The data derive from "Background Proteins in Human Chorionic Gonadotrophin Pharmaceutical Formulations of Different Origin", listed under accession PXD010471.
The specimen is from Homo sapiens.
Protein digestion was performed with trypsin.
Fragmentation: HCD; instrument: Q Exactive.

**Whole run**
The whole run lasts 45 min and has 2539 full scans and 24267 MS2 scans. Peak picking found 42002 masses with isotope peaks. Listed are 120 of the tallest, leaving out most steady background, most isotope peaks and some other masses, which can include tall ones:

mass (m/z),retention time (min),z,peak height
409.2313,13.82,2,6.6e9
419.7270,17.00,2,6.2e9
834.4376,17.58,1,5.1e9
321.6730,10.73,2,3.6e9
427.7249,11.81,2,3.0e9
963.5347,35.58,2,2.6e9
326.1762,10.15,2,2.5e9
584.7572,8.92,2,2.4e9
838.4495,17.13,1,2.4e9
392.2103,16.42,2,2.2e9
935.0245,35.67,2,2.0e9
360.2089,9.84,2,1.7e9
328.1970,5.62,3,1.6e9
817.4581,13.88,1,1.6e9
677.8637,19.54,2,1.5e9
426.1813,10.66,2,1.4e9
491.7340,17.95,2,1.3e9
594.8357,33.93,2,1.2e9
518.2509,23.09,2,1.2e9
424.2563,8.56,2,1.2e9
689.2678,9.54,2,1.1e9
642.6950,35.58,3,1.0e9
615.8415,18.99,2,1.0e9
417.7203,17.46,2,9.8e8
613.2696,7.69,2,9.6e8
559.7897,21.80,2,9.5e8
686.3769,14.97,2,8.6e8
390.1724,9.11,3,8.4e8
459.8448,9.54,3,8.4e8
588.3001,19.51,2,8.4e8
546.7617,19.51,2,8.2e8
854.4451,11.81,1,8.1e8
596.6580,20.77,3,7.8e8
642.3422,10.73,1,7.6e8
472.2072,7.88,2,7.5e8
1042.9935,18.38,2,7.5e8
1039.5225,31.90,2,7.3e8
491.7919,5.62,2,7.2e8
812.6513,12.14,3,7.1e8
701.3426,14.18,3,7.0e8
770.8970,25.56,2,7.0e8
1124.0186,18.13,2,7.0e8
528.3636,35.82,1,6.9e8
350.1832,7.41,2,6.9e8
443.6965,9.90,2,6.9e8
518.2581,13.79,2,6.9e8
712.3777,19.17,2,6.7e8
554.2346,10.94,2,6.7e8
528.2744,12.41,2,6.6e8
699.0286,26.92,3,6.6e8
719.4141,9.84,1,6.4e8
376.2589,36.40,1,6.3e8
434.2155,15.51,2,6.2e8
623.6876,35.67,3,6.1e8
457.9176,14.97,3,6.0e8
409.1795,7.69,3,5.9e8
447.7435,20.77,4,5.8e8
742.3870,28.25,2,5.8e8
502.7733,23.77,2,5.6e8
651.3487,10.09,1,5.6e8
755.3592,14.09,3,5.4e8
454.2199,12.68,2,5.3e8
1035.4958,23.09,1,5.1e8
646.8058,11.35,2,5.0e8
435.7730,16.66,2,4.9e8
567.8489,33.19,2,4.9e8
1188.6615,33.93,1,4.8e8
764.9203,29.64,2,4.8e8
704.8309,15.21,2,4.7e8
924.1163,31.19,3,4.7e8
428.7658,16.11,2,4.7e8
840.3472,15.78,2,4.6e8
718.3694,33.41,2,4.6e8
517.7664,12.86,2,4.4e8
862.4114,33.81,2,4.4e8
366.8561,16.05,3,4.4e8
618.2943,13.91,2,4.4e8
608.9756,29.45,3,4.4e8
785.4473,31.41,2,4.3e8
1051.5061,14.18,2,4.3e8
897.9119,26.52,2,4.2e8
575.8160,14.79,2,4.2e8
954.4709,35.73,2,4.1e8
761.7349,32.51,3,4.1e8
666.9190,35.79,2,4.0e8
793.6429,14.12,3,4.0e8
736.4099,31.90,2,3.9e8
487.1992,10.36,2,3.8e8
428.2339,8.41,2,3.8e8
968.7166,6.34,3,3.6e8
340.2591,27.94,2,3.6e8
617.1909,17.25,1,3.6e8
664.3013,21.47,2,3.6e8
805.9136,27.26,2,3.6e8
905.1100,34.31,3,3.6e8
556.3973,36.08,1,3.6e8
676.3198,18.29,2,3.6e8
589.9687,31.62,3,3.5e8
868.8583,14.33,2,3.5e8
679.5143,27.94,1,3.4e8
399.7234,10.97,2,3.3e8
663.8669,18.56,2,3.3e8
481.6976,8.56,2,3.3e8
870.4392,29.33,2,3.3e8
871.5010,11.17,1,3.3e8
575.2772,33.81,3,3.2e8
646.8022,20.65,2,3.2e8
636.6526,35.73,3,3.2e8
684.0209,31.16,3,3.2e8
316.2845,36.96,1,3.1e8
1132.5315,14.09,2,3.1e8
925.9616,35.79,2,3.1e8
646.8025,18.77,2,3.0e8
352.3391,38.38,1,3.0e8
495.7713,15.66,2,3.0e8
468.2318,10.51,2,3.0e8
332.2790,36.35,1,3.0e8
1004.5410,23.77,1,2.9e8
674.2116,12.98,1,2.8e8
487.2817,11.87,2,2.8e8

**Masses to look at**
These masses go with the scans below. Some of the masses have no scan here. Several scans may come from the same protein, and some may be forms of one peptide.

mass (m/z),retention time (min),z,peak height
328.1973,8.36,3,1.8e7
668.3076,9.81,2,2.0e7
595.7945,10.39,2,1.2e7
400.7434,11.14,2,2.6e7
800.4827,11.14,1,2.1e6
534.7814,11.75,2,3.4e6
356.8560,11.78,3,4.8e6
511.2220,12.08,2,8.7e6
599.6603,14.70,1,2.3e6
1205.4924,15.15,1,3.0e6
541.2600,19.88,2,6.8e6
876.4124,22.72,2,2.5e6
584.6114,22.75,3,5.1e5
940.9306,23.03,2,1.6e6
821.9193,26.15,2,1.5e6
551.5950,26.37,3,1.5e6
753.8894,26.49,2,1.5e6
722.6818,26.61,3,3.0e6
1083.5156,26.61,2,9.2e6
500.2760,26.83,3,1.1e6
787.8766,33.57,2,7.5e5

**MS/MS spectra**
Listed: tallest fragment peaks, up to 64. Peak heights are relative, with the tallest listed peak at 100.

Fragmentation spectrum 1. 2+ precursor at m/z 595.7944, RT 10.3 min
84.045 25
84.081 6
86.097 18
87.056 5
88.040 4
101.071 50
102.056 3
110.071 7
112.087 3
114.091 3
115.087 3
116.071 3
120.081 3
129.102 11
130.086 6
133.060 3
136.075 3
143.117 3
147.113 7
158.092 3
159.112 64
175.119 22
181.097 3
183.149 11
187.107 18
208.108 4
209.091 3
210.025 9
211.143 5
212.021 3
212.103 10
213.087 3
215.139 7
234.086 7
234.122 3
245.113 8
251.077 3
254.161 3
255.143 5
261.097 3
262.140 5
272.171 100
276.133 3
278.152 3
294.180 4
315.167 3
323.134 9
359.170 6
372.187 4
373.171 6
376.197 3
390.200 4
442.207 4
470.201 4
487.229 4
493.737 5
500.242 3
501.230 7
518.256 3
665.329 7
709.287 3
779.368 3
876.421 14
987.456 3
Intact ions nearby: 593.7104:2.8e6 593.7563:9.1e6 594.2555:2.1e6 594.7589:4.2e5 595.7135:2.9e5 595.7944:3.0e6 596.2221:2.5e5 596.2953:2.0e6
Peak labels:
147.113	y1
262.140	y2
390.200	y3
518.256	y4
665.329	y5
779.368	y6
876.421	y7
187.107	b2
315.167	b3
129.102	y1-H2O
130.086	y1-NH3
245.113	y2-NH3
372.187	y3-H2O
373.171	y3-NH3
500.242	y4-H2O
501.230	y4-NH3
987.456	y8-NH3
493.737	y8-H2O++
159.112	a2
359.170	PNF internal
487.229	QPNF internal
84.045	Q-NH3 immonium
84.081	K-NH3 immonium
87.056	N immonium
88.040	D immonium
101.071	Q immonium
120.081	F immonium
Rank 1: SVQPNFQQDK, high, 99%
Source protein: Prostaglandin-H2 D-isomerase (PTGDS, P41222)

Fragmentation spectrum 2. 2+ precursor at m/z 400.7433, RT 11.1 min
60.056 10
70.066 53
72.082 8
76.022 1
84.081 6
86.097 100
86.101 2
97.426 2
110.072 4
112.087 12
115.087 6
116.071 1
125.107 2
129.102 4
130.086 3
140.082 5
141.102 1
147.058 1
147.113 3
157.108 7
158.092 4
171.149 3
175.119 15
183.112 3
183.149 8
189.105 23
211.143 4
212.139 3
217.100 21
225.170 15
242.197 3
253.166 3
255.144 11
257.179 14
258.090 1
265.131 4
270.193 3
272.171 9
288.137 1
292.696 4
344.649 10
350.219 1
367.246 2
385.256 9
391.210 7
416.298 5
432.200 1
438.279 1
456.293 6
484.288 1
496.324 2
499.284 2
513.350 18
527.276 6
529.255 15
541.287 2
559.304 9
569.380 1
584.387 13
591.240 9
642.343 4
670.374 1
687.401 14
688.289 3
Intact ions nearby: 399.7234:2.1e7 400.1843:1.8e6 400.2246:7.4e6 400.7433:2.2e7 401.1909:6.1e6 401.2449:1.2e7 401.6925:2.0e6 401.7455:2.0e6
Peak labels:
147.113	y1
416.298	y3
513.350	y4
257.179	y4++
584.387	y5
292.696	y5++
687.401	y6
217.100	b2
288.137	b3
129.102	y1-H2O
130.086	y1-NH3
496.324	y4-NH3
670.374	y6-NH3
189.105	a2
183.149	PL-CO internal
211.143	PL internal
242.197	LR-CO internal
270.193	LR internal
367.246	PLR internal
438.279	APLR internal
70.066	P immonium
84.081	K-NH3 immonium
86.097	L/I immonium
112.087	R-NH3 immonium
Rank 1: LCAPLRK, fairly high, 95%
Source protein: Tumor necrosis factor receptor superfamily member 1B (TNFRSF1B, P20333)

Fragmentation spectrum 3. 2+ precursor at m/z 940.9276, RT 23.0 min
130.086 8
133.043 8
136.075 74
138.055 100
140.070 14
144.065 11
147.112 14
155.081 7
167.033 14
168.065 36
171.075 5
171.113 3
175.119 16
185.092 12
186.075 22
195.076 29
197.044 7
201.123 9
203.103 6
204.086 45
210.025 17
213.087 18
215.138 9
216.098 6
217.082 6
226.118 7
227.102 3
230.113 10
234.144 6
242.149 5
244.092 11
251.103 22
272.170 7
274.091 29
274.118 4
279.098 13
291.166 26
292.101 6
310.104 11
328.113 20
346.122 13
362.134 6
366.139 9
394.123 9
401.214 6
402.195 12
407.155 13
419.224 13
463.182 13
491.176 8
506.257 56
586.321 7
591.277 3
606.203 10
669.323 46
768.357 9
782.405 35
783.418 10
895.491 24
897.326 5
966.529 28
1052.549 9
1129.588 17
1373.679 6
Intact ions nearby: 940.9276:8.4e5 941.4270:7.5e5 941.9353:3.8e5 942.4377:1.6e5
Peak labels:
147.112	y1
234.144	y2
291.166	y3
419.224	y4
506.257	y5
669.323	y6
782.405	y7
895.491	y8
966.529	y9
1129.588	y10
346.122	b3
130.086	y1-NH3
401.214	y4-H2O
402.195	y4-NH3
213.087	b2-H2O
328.113	b3-H2O
491.176	b4-H2O
606.203	b5-H2O
897.326	b7-H2O
203.103	a2
216.098	SQ internal
217.082	TD internal
244.092	DQ internal
251.103	YS internal
279.098	DY internal
394.123	DYD internal
407.155	YDQ internal
136.075	Y immonium
Rank 1: ETDYDQYALLYSQGSK, high, 99%
Source protein: Prostaglandin-H2 D-isomerase (PTGDS, P41222)

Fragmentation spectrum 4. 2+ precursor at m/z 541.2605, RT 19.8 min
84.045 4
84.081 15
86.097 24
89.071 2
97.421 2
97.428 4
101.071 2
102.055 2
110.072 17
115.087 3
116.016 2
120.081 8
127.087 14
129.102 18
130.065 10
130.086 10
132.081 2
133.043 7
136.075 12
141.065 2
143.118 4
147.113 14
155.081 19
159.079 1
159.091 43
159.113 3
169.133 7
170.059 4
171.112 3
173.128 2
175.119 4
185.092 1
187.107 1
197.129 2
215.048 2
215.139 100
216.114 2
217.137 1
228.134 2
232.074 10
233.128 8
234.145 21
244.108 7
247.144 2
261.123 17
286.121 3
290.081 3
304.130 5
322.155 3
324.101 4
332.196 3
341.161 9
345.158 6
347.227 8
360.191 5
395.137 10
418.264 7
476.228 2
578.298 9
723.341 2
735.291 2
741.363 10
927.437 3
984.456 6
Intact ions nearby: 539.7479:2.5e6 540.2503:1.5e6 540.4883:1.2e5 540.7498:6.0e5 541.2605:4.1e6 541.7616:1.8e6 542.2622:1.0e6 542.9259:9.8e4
Peak labels:
147.113	y1
234.145	y2
347.227	y3
418.264	y4
578.298	y5
741.363	y6
927.437	y7
984.456	y8
155.081	b2
341.161	b3
735.291	b6
129.102	y1-H2O
130.086	y1-NH3
723.341	y6-H2O
127.087	a2
345.158	C[Carbamidomethyl]AL internal
395.137	YC[Carbamidomethyl]A internal
84.081	K-NH3 immonium
86.097	L/I immonium
133.043	C(cam) immonium
136.075	Y immonium
159.091	W immonium
Rank 1: PGWYC[Carbamidomethyl]ALSK, high, 99%
Source protein: Tumor necrosis factor receptor superfamily member 1B (TNFRSF1B, P20333)

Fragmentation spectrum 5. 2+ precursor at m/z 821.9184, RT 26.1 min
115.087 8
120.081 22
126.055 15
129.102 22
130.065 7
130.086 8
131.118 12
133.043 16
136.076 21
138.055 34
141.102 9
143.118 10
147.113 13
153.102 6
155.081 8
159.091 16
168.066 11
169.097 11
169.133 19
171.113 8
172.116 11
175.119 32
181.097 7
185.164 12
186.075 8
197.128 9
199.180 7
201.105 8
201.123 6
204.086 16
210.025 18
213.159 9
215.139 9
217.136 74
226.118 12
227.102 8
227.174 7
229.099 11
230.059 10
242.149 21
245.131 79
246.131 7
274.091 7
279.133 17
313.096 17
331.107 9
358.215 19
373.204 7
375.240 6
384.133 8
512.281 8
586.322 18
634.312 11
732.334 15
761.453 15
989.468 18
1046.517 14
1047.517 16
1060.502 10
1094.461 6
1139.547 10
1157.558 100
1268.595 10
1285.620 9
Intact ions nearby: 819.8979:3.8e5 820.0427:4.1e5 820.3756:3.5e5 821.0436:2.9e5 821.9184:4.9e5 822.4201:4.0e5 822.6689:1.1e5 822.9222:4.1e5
Peak labels:
175.119	y1
732.334	y6
989.468	y9
1060.502	y10
1157.558	y11
1285.620	y12
245.131	b2
358.215	b3
1139.547	y11-H2O
1268.595	y12-NH3
634.312	y12-H2O++
217.136	a2
141.102	PA-CO internal
143.118	LG-CO internal
169.097	PA internal
171.113	LG internal
199.180	LL-CO internal
201.123	SL internal
226.118	QP internal
227.174	LL internal
242.149	LQ internal
136.076	Y immonium
Rank 1: MLLQPAGSLGSYSYR, high, 99%
Source protein: Prostaglandin-H2 D-isomerase (PTGDS, P41222)

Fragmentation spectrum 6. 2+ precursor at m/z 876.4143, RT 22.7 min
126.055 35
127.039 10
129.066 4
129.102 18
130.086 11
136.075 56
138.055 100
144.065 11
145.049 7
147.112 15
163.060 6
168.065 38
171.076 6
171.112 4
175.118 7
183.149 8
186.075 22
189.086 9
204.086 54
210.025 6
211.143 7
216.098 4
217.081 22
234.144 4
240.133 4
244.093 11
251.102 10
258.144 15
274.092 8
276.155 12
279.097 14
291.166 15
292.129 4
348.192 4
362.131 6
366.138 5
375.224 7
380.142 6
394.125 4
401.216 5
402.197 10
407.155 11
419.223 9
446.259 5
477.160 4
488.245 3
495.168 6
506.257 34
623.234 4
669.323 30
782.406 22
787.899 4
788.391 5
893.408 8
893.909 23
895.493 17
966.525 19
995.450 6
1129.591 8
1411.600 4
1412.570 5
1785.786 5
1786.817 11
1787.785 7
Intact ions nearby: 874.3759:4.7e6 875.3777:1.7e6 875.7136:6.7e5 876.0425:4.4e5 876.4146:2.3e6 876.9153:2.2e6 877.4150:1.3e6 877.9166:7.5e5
Against scan 3, this peptide measures about 129.03 Da lighter. The peaks in common include scan 3's y3, y4, y5, y6, y7, y8, y9 and y10.
Peak labels:
147.112	y1
234.144	y2
291.166	y3
419.223	y4
506.257	y5
669.323	y6
782.406	y7
895.493	y8
966.525	y9
1129.591	y10
217.081	b2
380.142	b3
495.168	b4
623.234	b5
129.102	y1-H2O
130.086	y1-NH3
401.216	y4-H2O
402.197	y4-NH3
488.245	y5-H2O
362.131	b3-H2O
477.160	b4-H2O
189.086	a2
348.192	YAL internal
394.125	DYD internal
407.155	YDQ internal
136.075	Y immonium
Rank 1: TDYDQYALLYSQGSK, high, 99%
Source protein: Prostaglandin-H2 D-isomerase (PTGDS, P41222)

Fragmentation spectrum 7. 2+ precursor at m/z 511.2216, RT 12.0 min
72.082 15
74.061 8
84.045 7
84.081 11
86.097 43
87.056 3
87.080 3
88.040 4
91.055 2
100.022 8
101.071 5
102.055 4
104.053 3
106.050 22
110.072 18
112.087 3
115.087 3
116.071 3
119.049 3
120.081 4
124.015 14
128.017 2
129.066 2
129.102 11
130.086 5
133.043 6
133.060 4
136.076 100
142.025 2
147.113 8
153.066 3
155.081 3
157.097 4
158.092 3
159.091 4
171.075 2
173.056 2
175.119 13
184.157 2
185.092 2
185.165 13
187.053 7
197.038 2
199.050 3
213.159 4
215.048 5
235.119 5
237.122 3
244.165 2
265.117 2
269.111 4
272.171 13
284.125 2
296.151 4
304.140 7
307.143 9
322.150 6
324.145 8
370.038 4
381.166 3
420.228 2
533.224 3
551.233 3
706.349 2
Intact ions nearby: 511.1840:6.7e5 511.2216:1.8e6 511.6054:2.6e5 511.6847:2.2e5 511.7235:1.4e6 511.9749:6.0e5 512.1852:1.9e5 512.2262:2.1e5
Peak labels: nothing assigned
Rank 1: unknown

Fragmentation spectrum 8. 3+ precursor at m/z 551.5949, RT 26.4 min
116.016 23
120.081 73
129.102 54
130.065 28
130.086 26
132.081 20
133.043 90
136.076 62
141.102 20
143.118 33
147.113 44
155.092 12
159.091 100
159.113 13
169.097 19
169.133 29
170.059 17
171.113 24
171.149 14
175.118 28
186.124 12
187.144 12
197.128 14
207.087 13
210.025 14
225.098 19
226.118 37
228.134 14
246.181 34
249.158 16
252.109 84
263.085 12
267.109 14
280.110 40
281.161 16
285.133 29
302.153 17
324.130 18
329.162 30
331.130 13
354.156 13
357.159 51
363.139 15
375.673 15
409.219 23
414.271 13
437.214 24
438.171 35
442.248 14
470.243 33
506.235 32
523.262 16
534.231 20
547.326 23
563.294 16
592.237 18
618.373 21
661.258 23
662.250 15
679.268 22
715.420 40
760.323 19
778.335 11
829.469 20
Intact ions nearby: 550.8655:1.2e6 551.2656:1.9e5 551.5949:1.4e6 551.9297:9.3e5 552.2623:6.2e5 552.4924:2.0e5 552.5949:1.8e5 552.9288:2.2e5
Peak labels:
147.113	y1
246.181	y2
547.326	y5
618.373	y6
715.420	y7
592.237	b4
679.268	b5
778.335	b6
129.102	y1-H2O
130.086	y1-NH3
661.258	b5-H2O
331.130	b5-H2O++
760.323	b6-H2O
133.043	a1
280.110	a2
226.118	PAG internal
302.153	GMI internal
357.159	VC[Carbamidomethyl]P internal
470.243	PAGMI internal
120.081	F immonium
Rank 1: C[Carbamidomethyl]FFHSVC[Carbamidomethyl]PAGMIVK, high, 99%
Source protein: Tumor necrosis factor receptor superfamily member 8 (TNFRSF8, P28908)

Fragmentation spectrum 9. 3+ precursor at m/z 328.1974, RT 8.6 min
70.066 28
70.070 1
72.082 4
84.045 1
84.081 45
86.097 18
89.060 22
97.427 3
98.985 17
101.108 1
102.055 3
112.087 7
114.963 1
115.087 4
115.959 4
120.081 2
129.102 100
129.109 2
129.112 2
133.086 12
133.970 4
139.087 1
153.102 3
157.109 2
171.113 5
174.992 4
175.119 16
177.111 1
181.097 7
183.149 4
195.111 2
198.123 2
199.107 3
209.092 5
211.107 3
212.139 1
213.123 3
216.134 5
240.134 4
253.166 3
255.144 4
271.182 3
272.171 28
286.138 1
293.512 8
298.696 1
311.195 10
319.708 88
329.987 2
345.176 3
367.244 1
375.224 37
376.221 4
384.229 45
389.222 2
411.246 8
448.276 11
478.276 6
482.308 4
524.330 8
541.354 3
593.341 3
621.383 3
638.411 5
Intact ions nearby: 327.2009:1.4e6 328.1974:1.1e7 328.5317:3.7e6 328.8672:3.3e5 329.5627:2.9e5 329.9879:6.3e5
Peak labels:
175.119	y1
272.171	y2
482.308	y4
638.411	y5
319.708	y5++
171.113	b2
345.176	b4
157.109	y1-H2O
255.144	y2-NH3
621.383	y5-NH3
311.195	y5-NH3++
153.102	b2-H2O
240.134	b3-H2O
367.244	RIP internal
70.066	P immonium
86.097	L/I immonium
112.087	R-NH3 immonium
129.112	R immonium
Rank 1: GLSSRIPPR, fairly high, 90%
Source protein: Protein PRRC2B (PRRC2B, Q5JSZ5)

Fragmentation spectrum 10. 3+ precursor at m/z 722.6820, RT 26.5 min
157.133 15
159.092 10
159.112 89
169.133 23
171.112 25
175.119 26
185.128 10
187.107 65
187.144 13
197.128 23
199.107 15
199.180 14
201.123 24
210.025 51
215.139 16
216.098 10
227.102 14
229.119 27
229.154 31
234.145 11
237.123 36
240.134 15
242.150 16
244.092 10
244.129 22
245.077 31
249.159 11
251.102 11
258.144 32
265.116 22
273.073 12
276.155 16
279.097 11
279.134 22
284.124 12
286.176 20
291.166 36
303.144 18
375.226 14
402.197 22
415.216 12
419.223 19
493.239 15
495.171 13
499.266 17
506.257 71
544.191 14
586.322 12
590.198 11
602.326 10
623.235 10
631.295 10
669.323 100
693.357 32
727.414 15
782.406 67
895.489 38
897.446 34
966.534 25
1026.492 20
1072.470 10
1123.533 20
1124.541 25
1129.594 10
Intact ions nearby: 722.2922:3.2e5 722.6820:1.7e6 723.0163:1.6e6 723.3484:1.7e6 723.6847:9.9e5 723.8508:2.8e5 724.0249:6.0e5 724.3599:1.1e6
Against scan 3, this peptide measures about 285.18 Da heavier. Recurring here: that scan's y3, y4, y5, y6, y7, y8, y9 and y10. Shifted by that mass: that scan's b3 to 631.295 (b6 here).
Peak labels:
234.145	y2
291.166	y3
419.223	y4
506.257	y5
669.323	y6
782.406	y7
895.489	y8
966.534	y9
1129.594	y10
187.107	b2
286.176	b3
415.216	b4
631.295	b6
402.197	y4-NH3
159.112	a2
495.171	TDYD internal
Rank 1: SVVETDYDQYALLYSQGSK, high, 99%
Source protein: Prostaglandin-H2 D-isomerase (PTGDS, P41222)

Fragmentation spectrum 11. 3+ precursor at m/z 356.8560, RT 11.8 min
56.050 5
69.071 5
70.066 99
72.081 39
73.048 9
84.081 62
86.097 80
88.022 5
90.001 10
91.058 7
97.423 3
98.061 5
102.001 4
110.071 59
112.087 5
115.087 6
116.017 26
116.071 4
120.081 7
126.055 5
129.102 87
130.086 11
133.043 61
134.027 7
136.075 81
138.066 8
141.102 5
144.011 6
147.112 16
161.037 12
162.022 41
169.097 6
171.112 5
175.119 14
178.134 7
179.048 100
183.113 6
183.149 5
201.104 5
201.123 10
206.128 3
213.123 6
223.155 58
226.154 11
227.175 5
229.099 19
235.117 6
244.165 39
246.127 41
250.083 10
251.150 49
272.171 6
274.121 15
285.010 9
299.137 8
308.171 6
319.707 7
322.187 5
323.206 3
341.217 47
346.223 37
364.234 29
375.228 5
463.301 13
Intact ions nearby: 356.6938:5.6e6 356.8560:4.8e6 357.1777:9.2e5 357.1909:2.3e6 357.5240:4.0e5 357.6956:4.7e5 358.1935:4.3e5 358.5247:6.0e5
Peak labels:
147.112	y1
244.165	y2
341.217	y3
171.112	y3++
274.121	b2
129.102	y1-H2O
130.086	y1-NH3
226.154	y2-H2O
323.206	y3-H2O
133.043	a1
246.127	a2
70.066	P immonium
84.081	K-NH3 immonium
86.097	L/I immonium
136.075	Y immonium
Rank 1: C[Carbamidomethyl]IYYKPPK, fairly high, 90%
Source protein: Leukocyte-associated immunoglobulin-like receptor 1 (LAIR1, Q6GTX8)

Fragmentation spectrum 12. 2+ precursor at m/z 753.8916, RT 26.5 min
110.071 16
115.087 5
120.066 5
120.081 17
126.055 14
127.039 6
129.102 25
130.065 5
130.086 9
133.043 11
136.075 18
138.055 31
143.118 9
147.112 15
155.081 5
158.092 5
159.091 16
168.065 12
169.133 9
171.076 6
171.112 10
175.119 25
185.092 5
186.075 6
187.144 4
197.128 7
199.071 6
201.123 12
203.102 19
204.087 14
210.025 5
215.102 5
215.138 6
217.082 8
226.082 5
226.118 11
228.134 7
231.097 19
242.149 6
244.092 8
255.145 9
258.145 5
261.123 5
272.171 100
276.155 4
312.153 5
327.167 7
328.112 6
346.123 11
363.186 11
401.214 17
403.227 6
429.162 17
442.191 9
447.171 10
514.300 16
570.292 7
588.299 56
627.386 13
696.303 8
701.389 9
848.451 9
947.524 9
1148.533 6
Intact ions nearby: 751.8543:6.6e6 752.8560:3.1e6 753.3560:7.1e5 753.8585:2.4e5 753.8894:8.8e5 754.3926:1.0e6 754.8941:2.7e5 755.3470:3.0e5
Peak labels:
147.112	y1
363.186	y3
588.299	y5
848.451	y7
947.524	y8
231.097	b2
346.123	b3
447.171	b4
129.102	y1-H2O
130.086	y1-NH3
570.292	y5-H2O
328.112	b3-H2O
429.162	b4-H2O
203.102	a2
327.167	PQT internal
442.191	PQTD internal
120.081	F immonium
Rank 1: TEDTIVFLPQTDK, high, 99%
Source protein: Prostaglandin-H2 D-isomerase (PTGDS, P41222)

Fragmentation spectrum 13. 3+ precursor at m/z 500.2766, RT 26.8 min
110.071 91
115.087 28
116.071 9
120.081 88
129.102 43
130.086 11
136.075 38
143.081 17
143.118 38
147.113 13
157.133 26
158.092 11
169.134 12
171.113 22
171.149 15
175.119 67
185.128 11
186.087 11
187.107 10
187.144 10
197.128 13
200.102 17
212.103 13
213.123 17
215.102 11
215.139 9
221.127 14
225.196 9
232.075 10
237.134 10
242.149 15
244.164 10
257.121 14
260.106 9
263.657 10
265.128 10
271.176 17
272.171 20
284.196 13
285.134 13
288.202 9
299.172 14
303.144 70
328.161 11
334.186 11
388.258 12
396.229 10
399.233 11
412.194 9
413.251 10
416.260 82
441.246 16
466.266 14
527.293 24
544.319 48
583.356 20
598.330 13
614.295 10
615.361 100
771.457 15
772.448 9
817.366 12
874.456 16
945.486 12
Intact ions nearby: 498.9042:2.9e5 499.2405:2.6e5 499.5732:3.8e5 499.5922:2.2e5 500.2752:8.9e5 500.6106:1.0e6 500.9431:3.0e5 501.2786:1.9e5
Peak labels:
175.119	y1
288.202	y2
416.260	y4
544.319	y5
615.361	y6
874.456	y9
945.486	y10
143.081	b2
328.161	b4
441.246	b5
158.092	y1-NH3
271.176	y2-NH3
399.233	y4-NH3
527.293	y5-NH3
598.330	y6-NH3
115.087	a2
413.251	a5
232.075	ACG internal
242.149	GAL internal
260.106	CGV internal
284.196	GLL internal
299.172	QGL internal
Rank 1: AAQGLLACGVAQGALR, high, 99%
Source protein: Peptidoglycan recognition protein 1 (PGLYRP1, O75594)

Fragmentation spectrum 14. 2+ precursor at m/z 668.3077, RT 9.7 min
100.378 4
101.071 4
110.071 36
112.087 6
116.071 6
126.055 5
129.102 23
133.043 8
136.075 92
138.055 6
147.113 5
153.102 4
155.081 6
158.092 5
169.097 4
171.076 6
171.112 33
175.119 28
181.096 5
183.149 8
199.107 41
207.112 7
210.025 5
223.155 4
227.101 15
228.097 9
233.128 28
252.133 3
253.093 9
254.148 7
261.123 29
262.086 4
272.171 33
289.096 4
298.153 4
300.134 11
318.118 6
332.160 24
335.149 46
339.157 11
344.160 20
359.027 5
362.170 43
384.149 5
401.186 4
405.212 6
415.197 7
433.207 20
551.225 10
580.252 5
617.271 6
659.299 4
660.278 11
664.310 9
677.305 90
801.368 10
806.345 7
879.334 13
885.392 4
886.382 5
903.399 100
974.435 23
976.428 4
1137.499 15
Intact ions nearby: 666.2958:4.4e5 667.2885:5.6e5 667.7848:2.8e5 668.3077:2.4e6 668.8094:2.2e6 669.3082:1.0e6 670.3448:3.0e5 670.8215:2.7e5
Peak labels:
175.119	y1
335.149	y2
580.252	y5
677.305	y6
339.157	y6++
806.345	y7
903.399	y8
974.435	y9
1137.499	y10
199.107	b2
362.170	b3
433.207	b4
659.299	b6
158.092	y1-NH3
660.278	y6-NH3
885.392	y8-H2O
181.096	b2-H2O
344.160	b3-H2O
415.197	b4-H2O
171.112	a2
405.212	a4
155.081	PG internal
169.097	AP internal
227.101	PE internal
233.128	PY-CO internal
261.123	PY internal
262.086	TC[Carbamidomethyl] internal
332.160	PYA internal
112.087	R-NH3 immonium
133.043	C(cam) immonium
136.075	Y immonium
Rank 1: TPYAPEPGSTC[Carbamidomethyl]R, high, 99%
Source protein: Tumor necrosis factor receptor superfamily member 1B (TNFRSF1B, P20333)

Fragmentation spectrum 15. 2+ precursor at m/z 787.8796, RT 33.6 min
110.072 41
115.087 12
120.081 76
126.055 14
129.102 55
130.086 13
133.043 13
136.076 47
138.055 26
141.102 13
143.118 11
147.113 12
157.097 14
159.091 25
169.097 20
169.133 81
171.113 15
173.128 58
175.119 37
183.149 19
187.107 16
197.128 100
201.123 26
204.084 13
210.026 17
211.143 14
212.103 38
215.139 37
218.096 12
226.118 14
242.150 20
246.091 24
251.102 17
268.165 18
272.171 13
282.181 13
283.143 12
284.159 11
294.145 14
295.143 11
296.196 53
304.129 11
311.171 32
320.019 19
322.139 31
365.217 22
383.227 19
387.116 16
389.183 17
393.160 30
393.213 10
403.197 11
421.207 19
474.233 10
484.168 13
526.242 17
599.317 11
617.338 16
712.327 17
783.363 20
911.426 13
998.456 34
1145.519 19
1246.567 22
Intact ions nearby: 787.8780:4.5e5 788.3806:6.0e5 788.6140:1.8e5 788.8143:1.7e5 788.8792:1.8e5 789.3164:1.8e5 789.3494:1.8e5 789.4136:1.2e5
Peak labels:
175.119	y1
526.242	y4
712.327	y5
783.363	y6
911.426	y7
998.456	y8
1145.519	y9
1246.567	y10
201.123	b2
311.171	b3-H2O
173.128	a2
120.081	F immonium
159.091	W immonium
Rank 1: SLQTFSQAWFTCR, high, 99%
Source protein: Bone marrow proteoglycan (PRG2, P13727)

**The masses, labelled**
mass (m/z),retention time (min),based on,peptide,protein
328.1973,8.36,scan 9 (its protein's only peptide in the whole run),GLSSRIPPR,PRRC2B (rests on one peptide)
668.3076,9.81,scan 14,TPYAPEPGSTC[Carbamidomethyl]R,TNFRSF1B
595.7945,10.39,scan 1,SVQPNFQQDK,PTGDS
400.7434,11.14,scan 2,LCAPLRK,TNFRSF1B
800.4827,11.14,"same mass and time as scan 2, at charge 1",LCAPLRK,TNFRSF1B
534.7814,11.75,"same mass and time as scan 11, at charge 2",C[Carbamidomethyl]IYYKPPK,LAIR1
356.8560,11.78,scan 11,C[Carbamidomethyl]IYYKPPK,LAIR1
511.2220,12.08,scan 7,unknown,-
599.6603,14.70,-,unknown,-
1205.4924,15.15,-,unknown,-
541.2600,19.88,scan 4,PGWYC[Carbamidomethyl]ALSK,TNFRSF1B
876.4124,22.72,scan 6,TDYDQYALLYSQGSK,PTGDS
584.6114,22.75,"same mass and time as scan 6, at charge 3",TDYDQYALLYSQGSK,PTGDS
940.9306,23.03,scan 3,ETDYDQYALLYSQGSK,PTGDS
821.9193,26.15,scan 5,MLLQPAGSLGSYSYR,PTGDS
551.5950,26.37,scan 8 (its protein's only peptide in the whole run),C[Carbamidomethyl]FFHSVC[Carbamidomethyl]PAGMIVK,TNFRSF8 (rests on one peptide)
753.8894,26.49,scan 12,TEDTIVFLPQTDK,PTGDS
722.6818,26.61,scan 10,SVVETDYDQYALLYSQGSK,PTGDS
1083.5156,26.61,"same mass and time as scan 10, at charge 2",SVVETDYDQYALLYSQGSK,PTGDS
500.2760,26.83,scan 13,AAQGLLACGVAQGALR,PGLYRP1
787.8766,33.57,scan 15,SLQTFSQAWFTCR,PRG2

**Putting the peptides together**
- Scans 1, 3, 5, 6, 10 and 12: 6 peptides of Prostaglandin-H2 D-isomerase (PTGDS, P41222). These scans cover residues 29-38, 94-108, 119-137 and 173-185 of its 190 residues.
- Scans 2, 4 and 14: 3 peptides of Tumor necrosis factor receptor superfamily member 1B (TNFRSF1B, P20333). These scans cover residues 30-41, 122-130 and 136-142 of its 461 residues.